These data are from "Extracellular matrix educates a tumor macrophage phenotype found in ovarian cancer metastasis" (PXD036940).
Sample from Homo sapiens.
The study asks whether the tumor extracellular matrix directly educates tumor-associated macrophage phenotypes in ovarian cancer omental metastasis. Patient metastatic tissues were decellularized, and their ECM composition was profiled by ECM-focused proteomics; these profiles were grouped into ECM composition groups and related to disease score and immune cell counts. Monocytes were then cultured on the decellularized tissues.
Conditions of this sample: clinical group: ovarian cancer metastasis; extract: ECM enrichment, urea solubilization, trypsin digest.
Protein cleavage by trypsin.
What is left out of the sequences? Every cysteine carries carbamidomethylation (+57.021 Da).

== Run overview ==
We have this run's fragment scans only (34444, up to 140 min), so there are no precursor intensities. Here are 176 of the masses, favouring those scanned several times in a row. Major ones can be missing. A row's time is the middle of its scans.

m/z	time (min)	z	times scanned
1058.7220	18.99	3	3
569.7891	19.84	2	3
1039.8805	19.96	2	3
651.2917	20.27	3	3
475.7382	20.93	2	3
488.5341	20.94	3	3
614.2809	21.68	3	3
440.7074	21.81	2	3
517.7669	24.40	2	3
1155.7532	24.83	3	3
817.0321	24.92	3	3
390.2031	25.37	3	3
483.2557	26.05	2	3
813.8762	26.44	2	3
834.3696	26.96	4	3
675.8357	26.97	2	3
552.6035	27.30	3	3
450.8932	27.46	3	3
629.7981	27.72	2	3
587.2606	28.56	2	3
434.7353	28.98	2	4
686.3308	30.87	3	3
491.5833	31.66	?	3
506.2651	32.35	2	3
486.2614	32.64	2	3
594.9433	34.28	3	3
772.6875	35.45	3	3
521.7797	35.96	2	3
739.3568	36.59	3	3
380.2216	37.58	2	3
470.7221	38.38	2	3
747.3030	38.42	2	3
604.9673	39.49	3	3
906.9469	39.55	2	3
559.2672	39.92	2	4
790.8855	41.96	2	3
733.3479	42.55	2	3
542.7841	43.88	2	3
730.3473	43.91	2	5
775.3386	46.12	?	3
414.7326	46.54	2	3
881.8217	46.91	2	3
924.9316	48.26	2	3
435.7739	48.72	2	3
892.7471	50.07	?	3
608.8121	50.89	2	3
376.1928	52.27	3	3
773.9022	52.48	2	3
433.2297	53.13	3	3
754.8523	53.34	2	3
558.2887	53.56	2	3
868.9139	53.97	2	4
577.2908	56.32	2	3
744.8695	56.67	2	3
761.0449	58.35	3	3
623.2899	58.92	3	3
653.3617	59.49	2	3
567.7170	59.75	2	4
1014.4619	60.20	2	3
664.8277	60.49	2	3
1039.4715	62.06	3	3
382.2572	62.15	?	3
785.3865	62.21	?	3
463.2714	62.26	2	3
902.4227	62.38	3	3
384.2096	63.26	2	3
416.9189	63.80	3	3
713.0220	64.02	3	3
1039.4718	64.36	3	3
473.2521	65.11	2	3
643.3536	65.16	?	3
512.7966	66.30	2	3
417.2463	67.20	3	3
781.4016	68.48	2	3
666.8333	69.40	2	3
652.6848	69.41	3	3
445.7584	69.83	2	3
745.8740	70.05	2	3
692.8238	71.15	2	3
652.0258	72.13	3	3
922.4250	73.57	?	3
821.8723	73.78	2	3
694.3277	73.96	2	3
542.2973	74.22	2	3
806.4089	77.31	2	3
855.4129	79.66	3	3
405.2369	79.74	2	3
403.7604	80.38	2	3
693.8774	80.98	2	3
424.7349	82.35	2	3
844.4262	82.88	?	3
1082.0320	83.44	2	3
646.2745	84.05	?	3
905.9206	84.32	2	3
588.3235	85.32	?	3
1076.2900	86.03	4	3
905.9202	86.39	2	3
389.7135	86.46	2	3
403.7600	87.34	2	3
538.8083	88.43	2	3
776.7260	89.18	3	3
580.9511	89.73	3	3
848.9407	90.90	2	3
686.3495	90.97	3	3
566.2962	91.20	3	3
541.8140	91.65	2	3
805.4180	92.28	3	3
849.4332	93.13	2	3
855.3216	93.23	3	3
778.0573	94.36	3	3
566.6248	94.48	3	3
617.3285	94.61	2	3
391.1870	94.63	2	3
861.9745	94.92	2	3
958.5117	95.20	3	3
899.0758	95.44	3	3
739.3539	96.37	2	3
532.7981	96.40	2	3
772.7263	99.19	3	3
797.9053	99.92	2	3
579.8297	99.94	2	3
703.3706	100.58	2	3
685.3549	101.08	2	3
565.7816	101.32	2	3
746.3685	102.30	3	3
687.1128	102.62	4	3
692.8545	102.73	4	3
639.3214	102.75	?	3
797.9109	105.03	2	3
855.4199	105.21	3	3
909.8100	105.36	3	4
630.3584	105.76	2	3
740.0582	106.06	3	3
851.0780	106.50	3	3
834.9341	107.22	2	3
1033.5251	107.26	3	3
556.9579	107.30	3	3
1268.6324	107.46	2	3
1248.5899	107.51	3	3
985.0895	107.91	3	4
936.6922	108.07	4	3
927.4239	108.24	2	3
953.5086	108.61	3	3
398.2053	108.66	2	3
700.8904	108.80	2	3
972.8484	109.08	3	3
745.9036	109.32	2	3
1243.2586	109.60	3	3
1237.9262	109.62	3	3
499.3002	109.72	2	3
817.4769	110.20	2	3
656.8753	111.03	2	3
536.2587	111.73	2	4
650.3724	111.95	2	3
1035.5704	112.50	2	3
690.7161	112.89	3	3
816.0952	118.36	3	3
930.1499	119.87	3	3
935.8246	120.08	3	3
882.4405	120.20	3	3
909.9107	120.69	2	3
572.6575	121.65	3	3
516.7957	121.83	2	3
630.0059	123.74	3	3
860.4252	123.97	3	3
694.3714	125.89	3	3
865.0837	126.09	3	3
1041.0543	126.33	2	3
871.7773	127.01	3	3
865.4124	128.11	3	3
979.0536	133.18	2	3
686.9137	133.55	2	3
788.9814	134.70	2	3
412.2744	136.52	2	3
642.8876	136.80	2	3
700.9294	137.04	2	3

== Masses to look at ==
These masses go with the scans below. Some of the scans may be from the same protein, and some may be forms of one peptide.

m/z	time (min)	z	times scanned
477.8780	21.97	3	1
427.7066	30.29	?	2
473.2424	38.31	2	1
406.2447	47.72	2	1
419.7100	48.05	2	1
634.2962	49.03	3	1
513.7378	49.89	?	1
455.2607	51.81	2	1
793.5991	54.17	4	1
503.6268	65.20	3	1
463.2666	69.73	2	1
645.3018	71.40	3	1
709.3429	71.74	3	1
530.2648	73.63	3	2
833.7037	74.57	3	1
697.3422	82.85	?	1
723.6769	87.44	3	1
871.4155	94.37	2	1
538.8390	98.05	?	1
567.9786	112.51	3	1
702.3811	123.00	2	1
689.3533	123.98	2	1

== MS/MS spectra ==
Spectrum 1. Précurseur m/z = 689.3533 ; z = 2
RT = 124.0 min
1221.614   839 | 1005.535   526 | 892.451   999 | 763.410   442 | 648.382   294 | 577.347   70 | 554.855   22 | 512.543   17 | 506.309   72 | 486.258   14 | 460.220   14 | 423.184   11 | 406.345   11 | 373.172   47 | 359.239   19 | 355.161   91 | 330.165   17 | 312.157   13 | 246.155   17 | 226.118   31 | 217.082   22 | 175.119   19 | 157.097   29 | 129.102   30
Leading candidate: [Carbamyl]-ISEIEDAAFLAR
Confidence in the match: probable, 85%
Source protein: Erlin-2 (ERLIN2, O94905) (or a close relative)
Explained peaks:
- 129.102: a1
- 157.097: b1
- 175.119: y1
- 217.082: internal-SE
- 226.118: b2-H2O
- 246.155: y2
- 312.157: internal-SEI-H2O
- 330.165: internal-SEI
- 355.161: b3-H2O
- 359.239: y3
- 373.172: b3
- 486.258: b4
- 506.309: y4
- 577.347: y5
- 648.382: y6
- 763.410: y7
- 892.451: y8
- 1005.535: y9
- 1221.614: y11

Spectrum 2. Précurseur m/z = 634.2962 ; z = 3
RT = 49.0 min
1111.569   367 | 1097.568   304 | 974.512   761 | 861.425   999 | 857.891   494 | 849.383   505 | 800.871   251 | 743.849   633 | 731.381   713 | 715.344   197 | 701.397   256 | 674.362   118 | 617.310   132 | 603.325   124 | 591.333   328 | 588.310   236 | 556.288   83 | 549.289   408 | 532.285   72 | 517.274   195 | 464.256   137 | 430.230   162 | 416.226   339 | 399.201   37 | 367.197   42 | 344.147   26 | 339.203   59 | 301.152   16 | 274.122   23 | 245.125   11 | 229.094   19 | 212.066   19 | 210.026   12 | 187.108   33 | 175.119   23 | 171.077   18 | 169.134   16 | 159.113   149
Leading candidate: SVNNGGCTHLCLATPGSR
Confidence in the match: confident, 99%
Source protein: Nidogen-1 (NID1, P14543)
Explained peaks:
- 159.113: a2
- 175.119: y1
- 187.108: b2
- 229.094: internal-NN
- 245.125: y2-NH3
- 274.122: internal-LC
- 301.152: b3
- 399.201: y4-NH3
- 416.226: y4
- 517.274: y5
- 556.288: y10++
- 588.310: y6
- 701.397: y7
- 715.344: y13++
- 743.849: y14++
- 800.871: y15++
- 849.383: y16-NH3++
- 857.891: y16++
- 861.425: y8
- 974.512: y9
- 1111.569: y10

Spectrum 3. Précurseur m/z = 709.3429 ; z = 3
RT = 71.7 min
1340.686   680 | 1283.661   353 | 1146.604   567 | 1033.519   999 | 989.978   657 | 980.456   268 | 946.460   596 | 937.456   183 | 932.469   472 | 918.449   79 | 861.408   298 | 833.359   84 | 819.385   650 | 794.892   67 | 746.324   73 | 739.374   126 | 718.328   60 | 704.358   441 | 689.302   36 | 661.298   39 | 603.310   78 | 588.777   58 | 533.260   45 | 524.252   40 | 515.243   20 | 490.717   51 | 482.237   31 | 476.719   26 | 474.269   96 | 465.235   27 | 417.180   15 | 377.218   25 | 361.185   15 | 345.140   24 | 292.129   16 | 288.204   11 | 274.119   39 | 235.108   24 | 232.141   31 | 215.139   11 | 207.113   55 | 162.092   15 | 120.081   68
Leading candidate: FSGIDEHGHLTIDTELEGR
Confidence in the match: confident, 99%
Source protein: Nidogen-1 (NID1, P14543)
Explained peaks:
- 120.081: Imm-F
- 207.113: a2
- 215.139: internal-LT
- 232.141: y2
- 235.108: b2
- 274.119: b3-H2O
- 292.129: b3
- 361.185: y3
- 474.269: y4
- 490.717: b9++
- 588.777: b11-H2O++
- 603.310: y5
- 704.358: y6
- 739.374: y13++
- 794.892: y14-H2O++
- 819.385: y7
- 861.408: y15++
- 932.469: y8
- 937.456: y17-H2O++
- 946.460: y17++
- 989.978: y18++
- 1033.519: y9
- 1146.604: y10
- 1283.661: y11
- 1340.686: y12

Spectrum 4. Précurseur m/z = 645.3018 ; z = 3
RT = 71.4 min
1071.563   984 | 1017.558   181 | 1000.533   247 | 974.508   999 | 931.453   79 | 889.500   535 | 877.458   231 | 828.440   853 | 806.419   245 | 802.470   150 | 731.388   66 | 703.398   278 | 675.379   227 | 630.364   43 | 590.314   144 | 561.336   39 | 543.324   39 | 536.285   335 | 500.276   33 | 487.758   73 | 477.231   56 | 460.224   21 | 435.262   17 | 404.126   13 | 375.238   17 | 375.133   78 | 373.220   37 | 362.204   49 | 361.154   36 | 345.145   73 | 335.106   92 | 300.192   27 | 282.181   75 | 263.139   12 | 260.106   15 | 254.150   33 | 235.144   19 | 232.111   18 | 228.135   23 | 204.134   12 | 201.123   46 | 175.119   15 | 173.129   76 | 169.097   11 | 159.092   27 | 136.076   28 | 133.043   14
Leading candidate: TVCVDCQPPAMNSVSLR
Confidence in the match: confident, 99%
Source protein: Somatomedin-B and thrombospondin type-1 domain-containing protein (SBSPON, Q8IVN8)
Explained peaks:
- 133.043: Imm-C(cam)
- 169.097: internal-PA
- 173.129: a2
- 175.119: y1
- 201.123: b2
- 232.111: internal-VC-CO
- 260.106: internal-VC
- 282.181: internal-VSL-H2O
- 300.192: internal-VSL
- 361.154: b3
- 375.133: internal-CVD
- 375.238: y3
- 404.126: internal-DCQ
- 460.224: b4
- 487.758: y9++
- 536.285: y10++
- 543.324: y5-H2O
- 561.336: y5
- 675.379: y6
- 806.419: y7
- 877.458: y8
- 974.508: y9
- 1071.563: y10

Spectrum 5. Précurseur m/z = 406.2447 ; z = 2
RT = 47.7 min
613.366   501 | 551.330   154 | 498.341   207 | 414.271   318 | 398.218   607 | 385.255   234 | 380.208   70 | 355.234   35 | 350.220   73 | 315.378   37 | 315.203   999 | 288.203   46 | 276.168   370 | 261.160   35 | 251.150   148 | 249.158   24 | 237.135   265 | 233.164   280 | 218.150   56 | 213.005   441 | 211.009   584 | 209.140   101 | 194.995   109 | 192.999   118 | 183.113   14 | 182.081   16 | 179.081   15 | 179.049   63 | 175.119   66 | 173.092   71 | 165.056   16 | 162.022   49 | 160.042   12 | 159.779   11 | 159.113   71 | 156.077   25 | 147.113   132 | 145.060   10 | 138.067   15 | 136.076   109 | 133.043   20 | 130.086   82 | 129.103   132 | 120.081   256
Leading candidate: FLHVPAK
Confidence in the match: confident, 98%
Source protein: Nidogen-1 (NID1, P14543)
Explained peaks:
- 120.081: Imm-F
- 129.103: y1-H2O
- 130.086: y1-NH3
- 147.113: y1
- 209.140: internal-HV-CO
- 218.150: y2
- 233.164: a2
- 237.135: internal-HV
- 251.150: internal-LH
- 261.160: b2
- 276.168: y5++
- 315.203: y3
- 350.220: internal-LHV
- 380.208: b3-H2O
- 398.218: b3
- 414.271: y4
- 551.330: y5

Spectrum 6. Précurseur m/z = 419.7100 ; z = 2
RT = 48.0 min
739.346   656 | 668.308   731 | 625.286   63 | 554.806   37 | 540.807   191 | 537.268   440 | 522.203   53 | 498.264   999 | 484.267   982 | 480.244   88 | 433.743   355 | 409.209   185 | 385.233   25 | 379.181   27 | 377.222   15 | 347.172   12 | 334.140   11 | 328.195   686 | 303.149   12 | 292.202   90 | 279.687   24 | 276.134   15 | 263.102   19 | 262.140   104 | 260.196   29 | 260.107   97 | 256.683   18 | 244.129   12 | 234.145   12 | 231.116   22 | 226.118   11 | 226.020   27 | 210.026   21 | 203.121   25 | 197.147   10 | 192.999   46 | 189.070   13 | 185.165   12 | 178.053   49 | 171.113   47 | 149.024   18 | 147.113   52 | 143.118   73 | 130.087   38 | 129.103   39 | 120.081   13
Leading candidate: VAMGAFDK
Confidence in the match: confident, 99%
Source protein: Medium-chain specific acyl-CoA dehydrogenase, mitochondrial (ACADM, P11310)
Explained peaks:
- 120.081: Imm-F
- 129.103: y1-H2O
- 130.087: y1-NH3
- 143.118: a2
- 147.113: y1
- 171.113: b2
- 244.129: y2-H2O
- 260.107: internal-AMG
- 262.140: y2
- 276.134: internal-GAF
- 334.140: internal-AFD
- 409.209: y3
- 480.244: y4
- 537.268: y5
- 668.308: y6
- 739.346: y7

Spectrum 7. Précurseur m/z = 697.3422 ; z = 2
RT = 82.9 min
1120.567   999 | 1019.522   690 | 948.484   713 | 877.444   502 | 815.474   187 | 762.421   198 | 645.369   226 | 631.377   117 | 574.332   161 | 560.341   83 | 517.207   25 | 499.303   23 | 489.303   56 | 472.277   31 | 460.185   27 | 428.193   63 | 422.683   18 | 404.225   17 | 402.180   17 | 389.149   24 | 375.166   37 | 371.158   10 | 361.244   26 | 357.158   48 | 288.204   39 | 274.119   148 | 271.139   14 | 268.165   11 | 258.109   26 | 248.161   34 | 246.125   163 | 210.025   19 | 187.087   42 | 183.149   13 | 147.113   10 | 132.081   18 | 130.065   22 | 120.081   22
Leading candidate: SWTAADMAAQITK
Confidence in the match: confident, 99%
Source protein: HLA class I histocompatibility antigen, A alpha chain (HLA-A, P04439) (or a close relative)
Explained peaks:
- 147.113: y1
- 246.125: a2
- 248.161: y2
- 258.109: internal-AAD
- 271.139: internal-AAQ
- 274.119: b2
- 357.158: b3-H2O
- 361.244: y3
- 375.166: b3
- 389.149: internal-AADM
- 402.180: internal-MAAQ
- 428.193: b4-H2O
- 472.277: y4-NH3
- 489.303: y4
- 560.341: y5
- 631.377: y6
- 762.421: y7
- 877.444: y8
- 948.484: y9
- 1019.522: y10
- 1120.567: y11

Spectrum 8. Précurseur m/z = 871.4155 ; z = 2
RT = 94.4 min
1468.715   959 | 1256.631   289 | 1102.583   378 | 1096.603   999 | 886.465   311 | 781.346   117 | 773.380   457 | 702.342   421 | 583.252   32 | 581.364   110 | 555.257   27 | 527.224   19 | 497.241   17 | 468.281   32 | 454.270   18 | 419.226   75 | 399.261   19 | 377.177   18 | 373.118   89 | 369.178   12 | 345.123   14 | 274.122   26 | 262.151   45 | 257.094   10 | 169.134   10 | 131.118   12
Leading candidate: LCPDCPLLAPLN[Deamidated]DSR
Confidence in the match: probable, 95%
Source protein: Alpha-2-HS-glycoprotein (AHSG, P12763, Bos taurus), a common contaminant
Explained peaks:
- 262.151: y2
- 274.122: b2
- 373.118: internal-CPD
- 377.177: y3
- 583.252: internal-PDCPL
- 702.342: y6
- 773.380: y7
- 886.465: y8
- 1096.603: y10
- 1256.631: y11
- 1468.715: y13

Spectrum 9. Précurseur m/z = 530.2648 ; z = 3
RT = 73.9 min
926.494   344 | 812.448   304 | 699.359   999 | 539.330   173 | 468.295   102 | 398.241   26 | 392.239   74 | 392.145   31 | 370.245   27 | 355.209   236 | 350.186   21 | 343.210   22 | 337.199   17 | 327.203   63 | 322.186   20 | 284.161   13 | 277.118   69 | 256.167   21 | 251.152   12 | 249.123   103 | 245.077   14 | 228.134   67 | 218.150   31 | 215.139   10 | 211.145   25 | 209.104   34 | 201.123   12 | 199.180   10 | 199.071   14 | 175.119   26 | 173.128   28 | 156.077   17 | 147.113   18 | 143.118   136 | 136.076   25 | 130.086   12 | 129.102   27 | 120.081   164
Leading candidate: GLFEDTNLCAIHAK
Confidence in the match: confident, 99%
Source protein: Histone H3.3 (H3-3A, P84243) (or a close relative)
Explained peaks:
- 120.081: Imm-F
- 129.102: y1-H2O
- 130.086: y1-NH3
- 143.118: a2
- 147.113: y1
- 201.123: y2-NH3
- 209.104: internal-HA
- 218.150: y2
- 228.134: internal-NL
- 245.077: internal-ED
- 249.123: internal-FE-CO
- 251.152: internal-IH
- 277.118: internal-FE
- 322.186: internal-AIH
- 337.199: y3-H2O
- 350.186: y6++
- 355.209: y3
- 392.145: internal-FED
- 468.295: y4
- 539.330: y5
- 699.359: y6
- 812.448: y7
- 926.494: y8

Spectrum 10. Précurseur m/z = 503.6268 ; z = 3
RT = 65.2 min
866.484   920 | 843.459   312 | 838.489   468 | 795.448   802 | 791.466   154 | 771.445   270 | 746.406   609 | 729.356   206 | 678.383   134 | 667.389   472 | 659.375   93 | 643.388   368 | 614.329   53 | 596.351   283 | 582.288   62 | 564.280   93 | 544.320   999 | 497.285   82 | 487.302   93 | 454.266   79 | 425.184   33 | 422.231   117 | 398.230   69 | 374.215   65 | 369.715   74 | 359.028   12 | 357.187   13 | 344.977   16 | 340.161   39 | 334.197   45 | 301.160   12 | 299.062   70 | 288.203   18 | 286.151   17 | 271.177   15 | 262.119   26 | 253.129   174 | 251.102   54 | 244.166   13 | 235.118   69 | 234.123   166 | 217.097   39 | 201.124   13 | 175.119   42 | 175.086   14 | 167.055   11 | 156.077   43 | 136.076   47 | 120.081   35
Leading candidate: [Carbamyl]-TRPVVAAGAVGLAQR
Confidence in the match: likely, 70%
Source protein: Medium-chain specific acyl-CoA dehydrogenase, mitochondrial (ACADM, P11310), if the peptide is right
Explained peaks:
- 175.119: y1
- 286.151: y2-NH3
- 301.160: b2
- 334.197: b6++
- 357.187: y3-NH3
- 369.715: b7++
- 374.215: y3
- 398.230: b8++
- 487.302: y4
- 497.285: b4
- 544.320: y5
- 596.351: b5
- 643.388: y6
- 667.389: b6
- 771.445: y8
- 795.448: b8
- 838.489: a9
- 866.484: b9

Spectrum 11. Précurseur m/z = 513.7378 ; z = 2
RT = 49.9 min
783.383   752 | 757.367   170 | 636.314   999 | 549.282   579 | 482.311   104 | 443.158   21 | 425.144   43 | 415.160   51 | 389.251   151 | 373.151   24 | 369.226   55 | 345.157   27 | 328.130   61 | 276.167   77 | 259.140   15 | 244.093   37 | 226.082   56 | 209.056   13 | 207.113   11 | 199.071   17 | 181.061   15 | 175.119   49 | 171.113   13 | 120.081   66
Leading candidate: ENFSCLTR
Confidence in the match: confident, 99%
Source protein: Malate dehydrogenase, cytoplasmic (MDH1, P40925)
Explained peaks:
- 120.081: Imm-F
- 175.119: y1
- 226.082: b2-H2O
- 244.093: b2
- 259.140: y2-NH3
- 276.167: y2
- 373.151: b3-H2O
- 389.251: y3
- 549.282: y4
- 636.314: y5
- 783.383: y6

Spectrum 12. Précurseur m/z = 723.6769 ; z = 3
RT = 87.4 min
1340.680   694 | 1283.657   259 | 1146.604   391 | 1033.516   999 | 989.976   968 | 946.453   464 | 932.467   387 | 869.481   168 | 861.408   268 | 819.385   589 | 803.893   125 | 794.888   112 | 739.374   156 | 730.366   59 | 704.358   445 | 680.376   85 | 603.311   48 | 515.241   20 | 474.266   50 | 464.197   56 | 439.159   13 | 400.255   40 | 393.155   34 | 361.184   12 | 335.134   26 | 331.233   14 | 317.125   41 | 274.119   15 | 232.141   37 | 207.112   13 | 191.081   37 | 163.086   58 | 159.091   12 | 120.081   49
Against scan 3, this peptide measures about 43.00 Da heavier. Recurring here: that scan's y9, y10, y11, y12, y13++, y15++, y17++ and y18++. Shifted by that mass: that scan's b3 to 335.134.
Leading candidate: [Carbamyl]-FSGIDEHGHLTIDTELEGR
Confidence in the match: probable, 85%
Source protein: Nidogen-1 (NID1, P14543)
Explained peaks:
- 120.081: Imm-F
- 163.086: a1
- 191.081: b1
- 232.141: y2
- 317.125: b3-H2O
- 335.134: b3
- 361.184: y3
- 439.159: internal-DEHG
- 474.266: y4
- 603.311: y5
- 704.358: y6
- 730.366: y13-H2O++
- 739.374: y13++
- 794.888: y14-H2O++
- 803.893: y14++
- 819.385: y7
- 861.408: y15++
- 932.467: y8
- 946.453: y17++
- 989.976: y18++
- 1033.516: y9
- 1146.604: y10
- 1283.657: y11
- 1340.680: y12

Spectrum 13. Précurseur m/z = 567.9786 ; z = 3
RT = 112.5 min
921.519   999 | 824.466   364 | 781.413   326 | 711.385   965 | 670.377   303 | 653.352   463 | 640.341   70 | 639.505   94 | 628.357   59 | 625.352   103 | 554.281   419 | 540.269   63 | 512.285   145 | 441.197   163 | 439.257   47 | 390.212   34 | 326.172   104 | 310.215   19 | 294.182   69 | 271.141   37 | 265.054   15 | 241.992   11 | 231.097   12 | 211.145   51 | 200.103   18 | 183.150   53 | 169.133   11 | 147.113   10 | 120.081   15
Leading candidate: LPVEDVQPLAQAFFK
Confidence in the match: confident, 99%
Source protein: ABC-type organic anion transporter ABCA8 (ABCA8, O94911)
Explained peaks:
- 120.081: Imm-F
- 147.113: y1
- 183.150: a2
- 200.103: internal-AQ
- 211.145: b2
- 271.141: internal-AQA
- 294.182: y2
- 310.215: b3
- 326.172: internal-PVE
- 439.257: b4
- 441.197: internal-PVED
- 512.285: y4
- 540.269: internal-PVEDV
- 554.281: b5
- 640.341: y5
- 653.352: b6
- 711.385: y6
- 781.413: b7
- 824.466: y7
- 921.519: y8

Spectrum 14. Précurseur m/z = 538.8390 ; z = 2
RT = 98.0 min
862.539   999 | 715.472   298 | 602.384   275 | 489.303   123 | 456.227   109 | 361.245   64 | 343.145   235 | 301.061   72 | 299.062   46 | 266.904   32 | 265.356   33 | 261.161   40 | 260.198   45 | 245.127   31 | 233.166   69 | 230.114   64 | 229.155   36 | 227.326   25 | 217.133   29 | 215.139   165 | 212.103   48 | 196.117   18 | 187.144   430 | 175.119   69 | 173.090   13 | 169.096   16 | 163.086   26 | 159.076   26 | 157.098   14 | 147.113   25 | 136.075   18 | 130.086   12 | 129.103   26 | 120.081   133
Leading candidate: TIFLKDVLK
Confidence in the match: probable, 85%
Source protein: Pleckstrin homology domain-containing family A member 2 (PLEKHA2, Q9HB19)
Explained peaks:
- 120.081: Imm-F
- 129.103: y1-H2O
- 130.086: y1-NH3
- 147.113: y1
- 187.144: a2
- 215.139: b2
- 233.166: internal-IF-CO
- 260.198: y2
- 261.161: internal-IF
- 602.384: y5
- 715.472: y6
- 862.539: y7

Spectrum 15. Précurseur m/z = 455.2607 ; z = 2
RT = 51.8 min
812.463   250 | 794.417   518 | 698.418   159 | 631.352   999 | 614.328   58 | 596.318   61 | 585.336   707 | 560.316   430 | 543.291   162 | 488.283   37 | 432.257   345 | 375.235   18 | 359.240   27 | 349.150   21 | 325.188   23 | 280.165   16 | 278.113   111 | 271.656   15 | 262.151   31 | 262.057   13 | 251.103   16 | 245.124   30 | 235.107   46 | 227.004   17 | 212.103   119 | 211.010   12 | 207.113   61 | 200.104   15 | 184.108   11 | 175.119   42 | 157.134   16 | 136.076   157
Leading candidate: PNIPEAIR
Confidence in the match: confident, 99%
Source protein: Erlin-2 (ERLIN2, O94905)
Explained peaks:
- 175.119: y1
- 184.108: a2
- 212.103: b2
- 325.188: b3
- 359.240: y3
- 488.283: y4
- 585.336: y5
- 698.418: y6
- 812.463: y7

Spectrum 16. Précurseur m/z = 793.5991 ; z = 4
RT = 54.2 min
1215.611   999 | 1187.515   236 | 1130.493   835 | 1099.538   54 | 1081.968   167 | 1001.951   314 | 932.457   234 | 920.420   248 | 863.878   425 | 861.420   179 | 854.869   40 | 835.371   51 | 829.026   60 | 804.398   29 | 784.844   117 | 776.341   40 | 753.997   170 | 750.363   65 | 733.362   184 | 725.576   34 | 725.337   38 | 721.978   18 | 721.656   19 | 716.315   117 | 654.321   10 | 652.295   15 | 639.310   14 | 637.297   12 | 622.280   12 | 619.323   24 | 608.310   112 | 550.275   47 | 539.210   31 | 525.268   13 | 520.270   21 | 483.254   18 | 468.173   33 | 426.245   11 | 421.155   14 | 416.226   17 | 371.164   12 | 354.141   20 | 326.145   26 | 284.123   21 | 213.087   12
Leading candidate: EGSPDALQNPCYIGTHGCDTNAACRPGPR
Confidence in the match: probable, 90%
Source protein: Nidogen-1 (NID1, P14543)
Explained peaks:
- 213.087: internal-PD
- 284.123: internal-PDA
- 421.155: internal-PCY
- 426.245: y4
- 468.173: b5-H2O
- 525.268: internal-PDALQ
- 539.210: b6-H2O
- 550.275: y10++
- 639.310: internal-PDALQN
- 652.295: b7-H2O
- 716.315: y13++
- 753.997: y20+++
- 784.844: y14++
- 835.371: y15++
- 854.869: y16-H2O++
- 863.878: y16++
- 920.420: y17++
- 1001.951: y18++
- 1081.968: y19++
- 1099.538: y10
- 1130.493: y20++
- 1187.515: y21++

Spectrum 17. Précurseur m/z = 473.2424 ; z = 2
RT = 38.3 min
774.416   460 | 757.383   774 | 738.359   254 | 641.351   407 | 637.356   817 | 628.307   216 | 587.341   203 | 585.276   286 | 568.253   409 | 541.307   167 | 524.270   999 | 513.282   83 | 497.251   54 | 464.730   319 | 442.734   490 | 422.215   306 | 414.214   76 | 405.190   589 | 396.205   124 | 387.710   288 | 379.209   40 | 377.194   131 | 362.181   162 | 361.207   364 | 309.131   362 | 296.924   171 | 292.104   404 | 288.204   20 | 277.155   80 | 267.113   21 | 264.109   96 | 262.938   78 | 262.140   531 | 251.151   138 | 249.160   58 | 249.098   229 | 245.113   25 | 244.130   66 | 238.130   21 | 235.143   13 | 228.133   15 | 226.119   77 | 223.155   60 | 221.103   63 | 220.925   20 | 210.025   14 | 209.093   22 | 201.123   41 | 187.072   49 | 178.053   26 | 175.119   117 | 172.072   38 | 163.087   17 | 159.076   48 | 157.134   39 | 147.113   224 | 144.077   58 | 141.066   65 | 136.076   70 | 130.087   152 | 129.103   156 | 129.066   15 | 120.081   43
Leading candidate: [Carbamyl]-QHLYVDK
Confidence in the match: probable, 90%
Source protein: Succinate--CoA ligase [ADP/GDP-forming] subunit alpha, mitochondrial (SUCLG1, P53597)
Explained peaks:
- 129.103: y1-H2O
- 130.087: y1-NH3
- 136.076: Imm-Y
- 144.077: a1
- 147.113: y1
- 172.072: b1
- 223.155: internal-HL-CO
- 244.130: y2-H2O
- 245.113: y2-NH3
- 249.160: internal-LY-CO
- 251.151: internal-HL
- 262.140: y2
- 277.155: internal-LY
- 292.104: b2-NH3
- 309.131: b2
- 361.207: y3
- 387.710: y6++
- 405.190: b3-NH3
- 414.214: internal-HLY
- 422.215: b3
- 464.730: parent-NH3++
- 513.282: internal-HLYV
- 524.270: y4
- 568.253: b4-NH3
- 585.276: b4
- 637.356: y5
- 757.383: y6-NH3
- 774.416: y6

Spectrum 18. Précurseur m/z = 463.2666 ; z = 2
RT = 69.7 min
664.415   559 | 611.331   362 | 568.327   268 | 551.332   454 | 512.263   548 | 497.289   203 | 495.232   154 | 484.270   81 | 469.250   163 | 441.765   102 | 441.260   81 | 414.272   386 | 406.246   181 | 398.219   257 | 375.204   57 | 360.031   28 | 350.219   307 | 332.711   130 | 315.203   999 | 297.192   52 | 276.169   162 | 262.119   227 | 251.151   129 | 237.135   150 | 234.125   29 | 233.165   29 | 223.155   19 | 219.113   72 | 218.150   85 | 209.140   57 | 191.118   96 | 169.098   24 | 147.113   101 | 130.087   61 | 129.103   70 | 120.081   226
Compared with scan 5, this peptide measures about 114.04 Da heavier. Recurring here: that scan's y1, y2, y3, y4, y5 and y5++. Moved by the same mass: that scan's b2 to 375.204 (b3 here), b3 to 512.263 (b4 here).
Leading candidate: [Carbamyl]-AFLHVPAK
Confidence in the match: probable, 90%
Source protein: Nidogen-1 (NID1, P14543)
Explained peaks:
- 120.081: Imm-F
- 129.103: y1-H2O
- 130.087: y1-NH3
- 147.113: y1
- 169.098: internal-PA
- 209.140: internal-HV-CO
- 218.150: y2
- 223.155: internal-LH-CO
- 234.125: a2
- 237.135: internal-HV
- 251.151: internal-LH
- 262.119: b2
- 276.169: y5++
- 297.192: y3-H2O
- 315.203: y3
- 332.711: y6++
- 350.219: internal-LHV
- 375.204: b3
- 398.219: internal-FLH
- 406.246: y7++
- 414.272: y4
- 484.270: a4
- 497.289: internal-FLHV
- 512.263: b4
- 551.332: y5
- 611.331: b5
- 664.415: y6

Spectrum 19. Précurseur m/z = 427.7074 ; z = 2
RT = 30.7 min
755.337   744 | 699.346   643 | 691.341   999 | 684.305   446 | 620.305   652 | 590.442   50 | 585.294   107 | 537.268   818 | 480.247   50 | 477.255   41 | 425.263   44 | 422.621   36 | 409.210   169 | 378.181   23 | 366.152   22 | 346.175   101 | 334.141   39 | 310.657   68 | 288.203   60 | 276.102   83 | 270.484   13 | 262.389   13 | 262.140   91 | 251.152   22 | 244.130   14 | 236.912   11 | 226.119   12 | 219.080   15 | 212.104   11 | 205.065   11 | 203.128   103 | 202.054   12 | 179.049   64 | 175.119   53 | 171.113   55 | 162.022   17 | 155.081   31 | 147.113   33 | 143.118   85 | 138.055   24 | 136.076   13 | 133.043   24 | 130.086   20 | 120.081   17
Compared with scan 6, this peptide measures about 15.99 Da heavier. Recurring here: that scan's b2, y1, y2, y3, y4 and y5. Shifted by that mass: that scan's y6 to 684.305, y7 to 755.337.
Leading candidate: VAM[Oxidation]GAFDK
Confidence in the match: confident, 99%
Source protein: Medium-chain specific acyl-CoA dehydrogenase, mitochondrial (ACADM, P11310)
Explained peaks:
- 120.081: Imm-F
- 130.086: y1-NH3
- 143.118: a2
- 147.113: y1
- 171.113: b2
- 205.065: internal-M[Oxidation]G
- 219.080: internal-AM[Oxidation]
- 244.130: y2-H2O
- 262.140: y2
- 276.102: internal-AM[Oxidation]G
- 334.141: y6-NH3++
- 409.210: y3
- 480.247: y4
- 537.268: y5
- 620.305: y6-CH4SO
- 684.305: y6
- 691.341: y7-CH4SO
- 755.337: y7

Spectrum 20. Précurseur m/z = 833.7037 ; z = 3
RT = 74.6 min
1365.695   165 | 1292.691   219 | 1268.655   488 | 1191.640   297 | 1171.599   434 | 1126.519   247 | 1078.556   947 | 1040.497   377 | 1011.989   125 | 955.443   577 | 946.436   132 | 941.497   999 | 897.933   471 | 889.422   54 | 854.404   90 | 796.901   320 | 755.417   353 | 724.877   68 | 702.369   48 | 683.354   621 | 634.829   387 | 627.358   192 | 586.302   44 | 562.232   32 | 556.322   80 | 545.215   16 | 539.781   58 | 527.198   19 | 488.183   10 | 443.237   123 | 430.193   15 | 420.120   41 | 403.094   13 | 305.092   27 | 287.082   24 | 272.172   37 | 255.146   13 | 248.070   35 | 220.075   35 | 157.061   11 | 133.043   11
Leading candidate: CSGDGLDSDGN[Deamidated]QTLHWQAIGNPR
Confidence in the match: possible, 55%
Other candidates: CSGDGLDSDGNQ[Deamidated]TLHWQAIGNPR, possible, 40%
Source protein: Somatomedin-B and thrombospondin type-1 domain-containing protein (SBSPON, Q8IVN8)
Explained peaks, taking the likeliest candidate:
- 133.043: a1
- 220.075: a2
- 248.070: b2
- 255.146: y2-NH3
- 272.172: y2
- 287.082: b3-H2O
- 305.092: b3
- 420.120: b4
- 443.237: y4
- 539.781: y9++
- 556.322: y5
- 627.358: y6
- 702.369: y12-NH3++
- 755.417: y7
- 796.901: y14++
- 889.422: y16-NH3++
- 897.933: y16++
- 941.497: y8
- 946.436: y17-H2O++
- 955.443: y17++
- 1011.989: y18++
- 1040.497: y19++
- 1078.556: y9
- 1126.519: y21++
- 1191.640: y10
- 1292.691: y11

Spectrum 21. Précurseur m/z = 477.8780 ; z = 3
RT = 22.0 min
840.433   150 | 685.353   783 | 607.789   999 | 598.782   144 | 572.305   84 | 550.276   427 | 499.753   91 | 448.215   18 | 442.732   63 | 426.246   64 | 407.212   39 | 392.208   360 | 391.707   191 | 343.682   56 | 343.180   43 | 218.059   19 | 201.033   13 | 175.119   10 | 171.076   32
Leading candidate: GCDTNAACRPGPR
Confidence in the match: confident, 99%
Source protein: Nidogen-1 (NID1, P14543)
Explained peaks:
- 175.119: y1
- 218.059: b2
- 407.212: y7++
- 426.246: y4
- 442.732: y8++
- 499.753: y9++
- 550.276: y10++
- 598.782: y11-H2O++
- 607.789: y11++

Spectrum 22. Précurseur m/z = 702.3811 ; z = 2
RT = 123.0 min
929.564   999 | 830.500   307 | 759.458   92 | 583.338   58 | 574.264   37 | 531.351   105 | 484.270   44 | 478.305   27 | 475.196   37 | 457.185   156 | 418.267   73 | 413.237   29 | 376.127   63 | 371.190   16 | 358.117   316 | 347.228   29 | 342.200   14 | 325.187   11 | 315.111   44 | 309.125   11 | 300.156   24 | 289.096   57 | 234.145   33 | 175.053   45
Leading candidate: [Carbamyl]-MNSVVALDLAISK
Confidence in the match: probable, 90%
Source protein: Nidogen-1 (NID1, P14543)
Explained peaks:
- 175.053: b1
- 234.145: y2
- 289.096: b2
- 300.156: internal-ALD
- 342.200: internal-LDL
- 347.228: y3
- 358.117: b3-H2O
- 376.127: b3
- 413.237: internal-ALDL
- 418.267: y4
- 457.185: b4-H2O
- 475.196: b4
- 531.351: y5
- 574.264: b5
- 759.458: y7
- 830.500: y8
- 929.564: y9

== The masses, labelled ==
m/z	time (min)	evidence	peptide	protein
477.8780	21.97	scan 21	GCDTNAACRPGPR	NID1
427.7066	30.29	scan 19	VAM[Oxidation]GAFDK	ACADM
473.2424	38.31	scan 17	[Carbamyl]-QHLYVDK	SUCLG1
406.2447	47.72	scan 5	FLHVPAK	NID1
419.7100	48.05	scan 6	VAMGAFDK	ACADM
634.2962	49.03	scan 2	SVNNGGCTHLCLATPGSR	NID1
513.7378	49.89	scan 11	ENFSCLTR	MDH1
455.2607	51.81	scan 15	PNIPEAIR	ERLIN2
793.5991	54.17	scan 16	EGSPDALQNPCYIGTHGCDTNAACRPGPR	NID1
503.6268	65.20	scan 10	[Carbamyl]-TRPVVAAGAVGLAQR (uncertain)	ACADM, if the peptide is right
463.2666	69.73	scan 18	[Carbamyl]-AFLHVPAK	NID1
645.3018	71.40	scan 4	TVCVDCQPPAMNSVSLR	SBSPON
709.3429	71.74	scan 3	FSGIDEHGHLTIDTELEGR	NID1
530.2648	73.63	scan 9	GLFEDTNLCAIHAK	H3-3A (or a close relative)
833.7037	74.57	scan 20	CSGDGLDSDGN[Deamidated]QTLHWQAIGNPR (site uncertain)	SBSPON
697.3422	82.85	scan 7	SWTAADMAAQITK	HLA-A (or a close relative)
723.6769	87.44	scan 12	[Carbamyl]-FSGIDEHGHLTIDTELEGR	NID1
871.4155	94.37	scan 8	LCPDCPLLAPLN[Deamidated]DSR	AHSG of Bos taurus, a contaminant
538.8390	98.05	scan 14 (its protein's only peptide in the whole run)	TIFLKDVLK	PLEKHA2 (rests on one peptide)
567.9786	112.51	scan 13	LPVEDVQPLAQAFFK	ABCA8
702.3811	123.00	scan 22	[Carbamyl]-MNSVVALDLAISK	NID1
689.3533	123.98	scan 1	[Carbamyl]-ISEIEDAAFLAR	ERLIN2 (or a close relative)

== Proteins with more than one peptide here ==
- Scans 1 and 15: 2 peptides of Erlin-2 (ERLIN2, O94905). These scans cover residues 173-180 and 242-253 of its 339 residues. 1 of the peptides could also come from a close relative.
- Scans 2, 3, 5, 12, 16, 18, 21 and 22: 7 peptides of Nidogen-1 (NID1, P14543). These scans cover residues 537-555, 662-690, 971-978, 1170-1182 and 1213-1230 of its 1247 residues.
- Scans 4 and 20: 2 peptides of Somatomedin-B and thrombospondin type-1 domain-containing protein (SBSPON, Q8IVN8). These scans cover residues 200-239 of its 264 residues.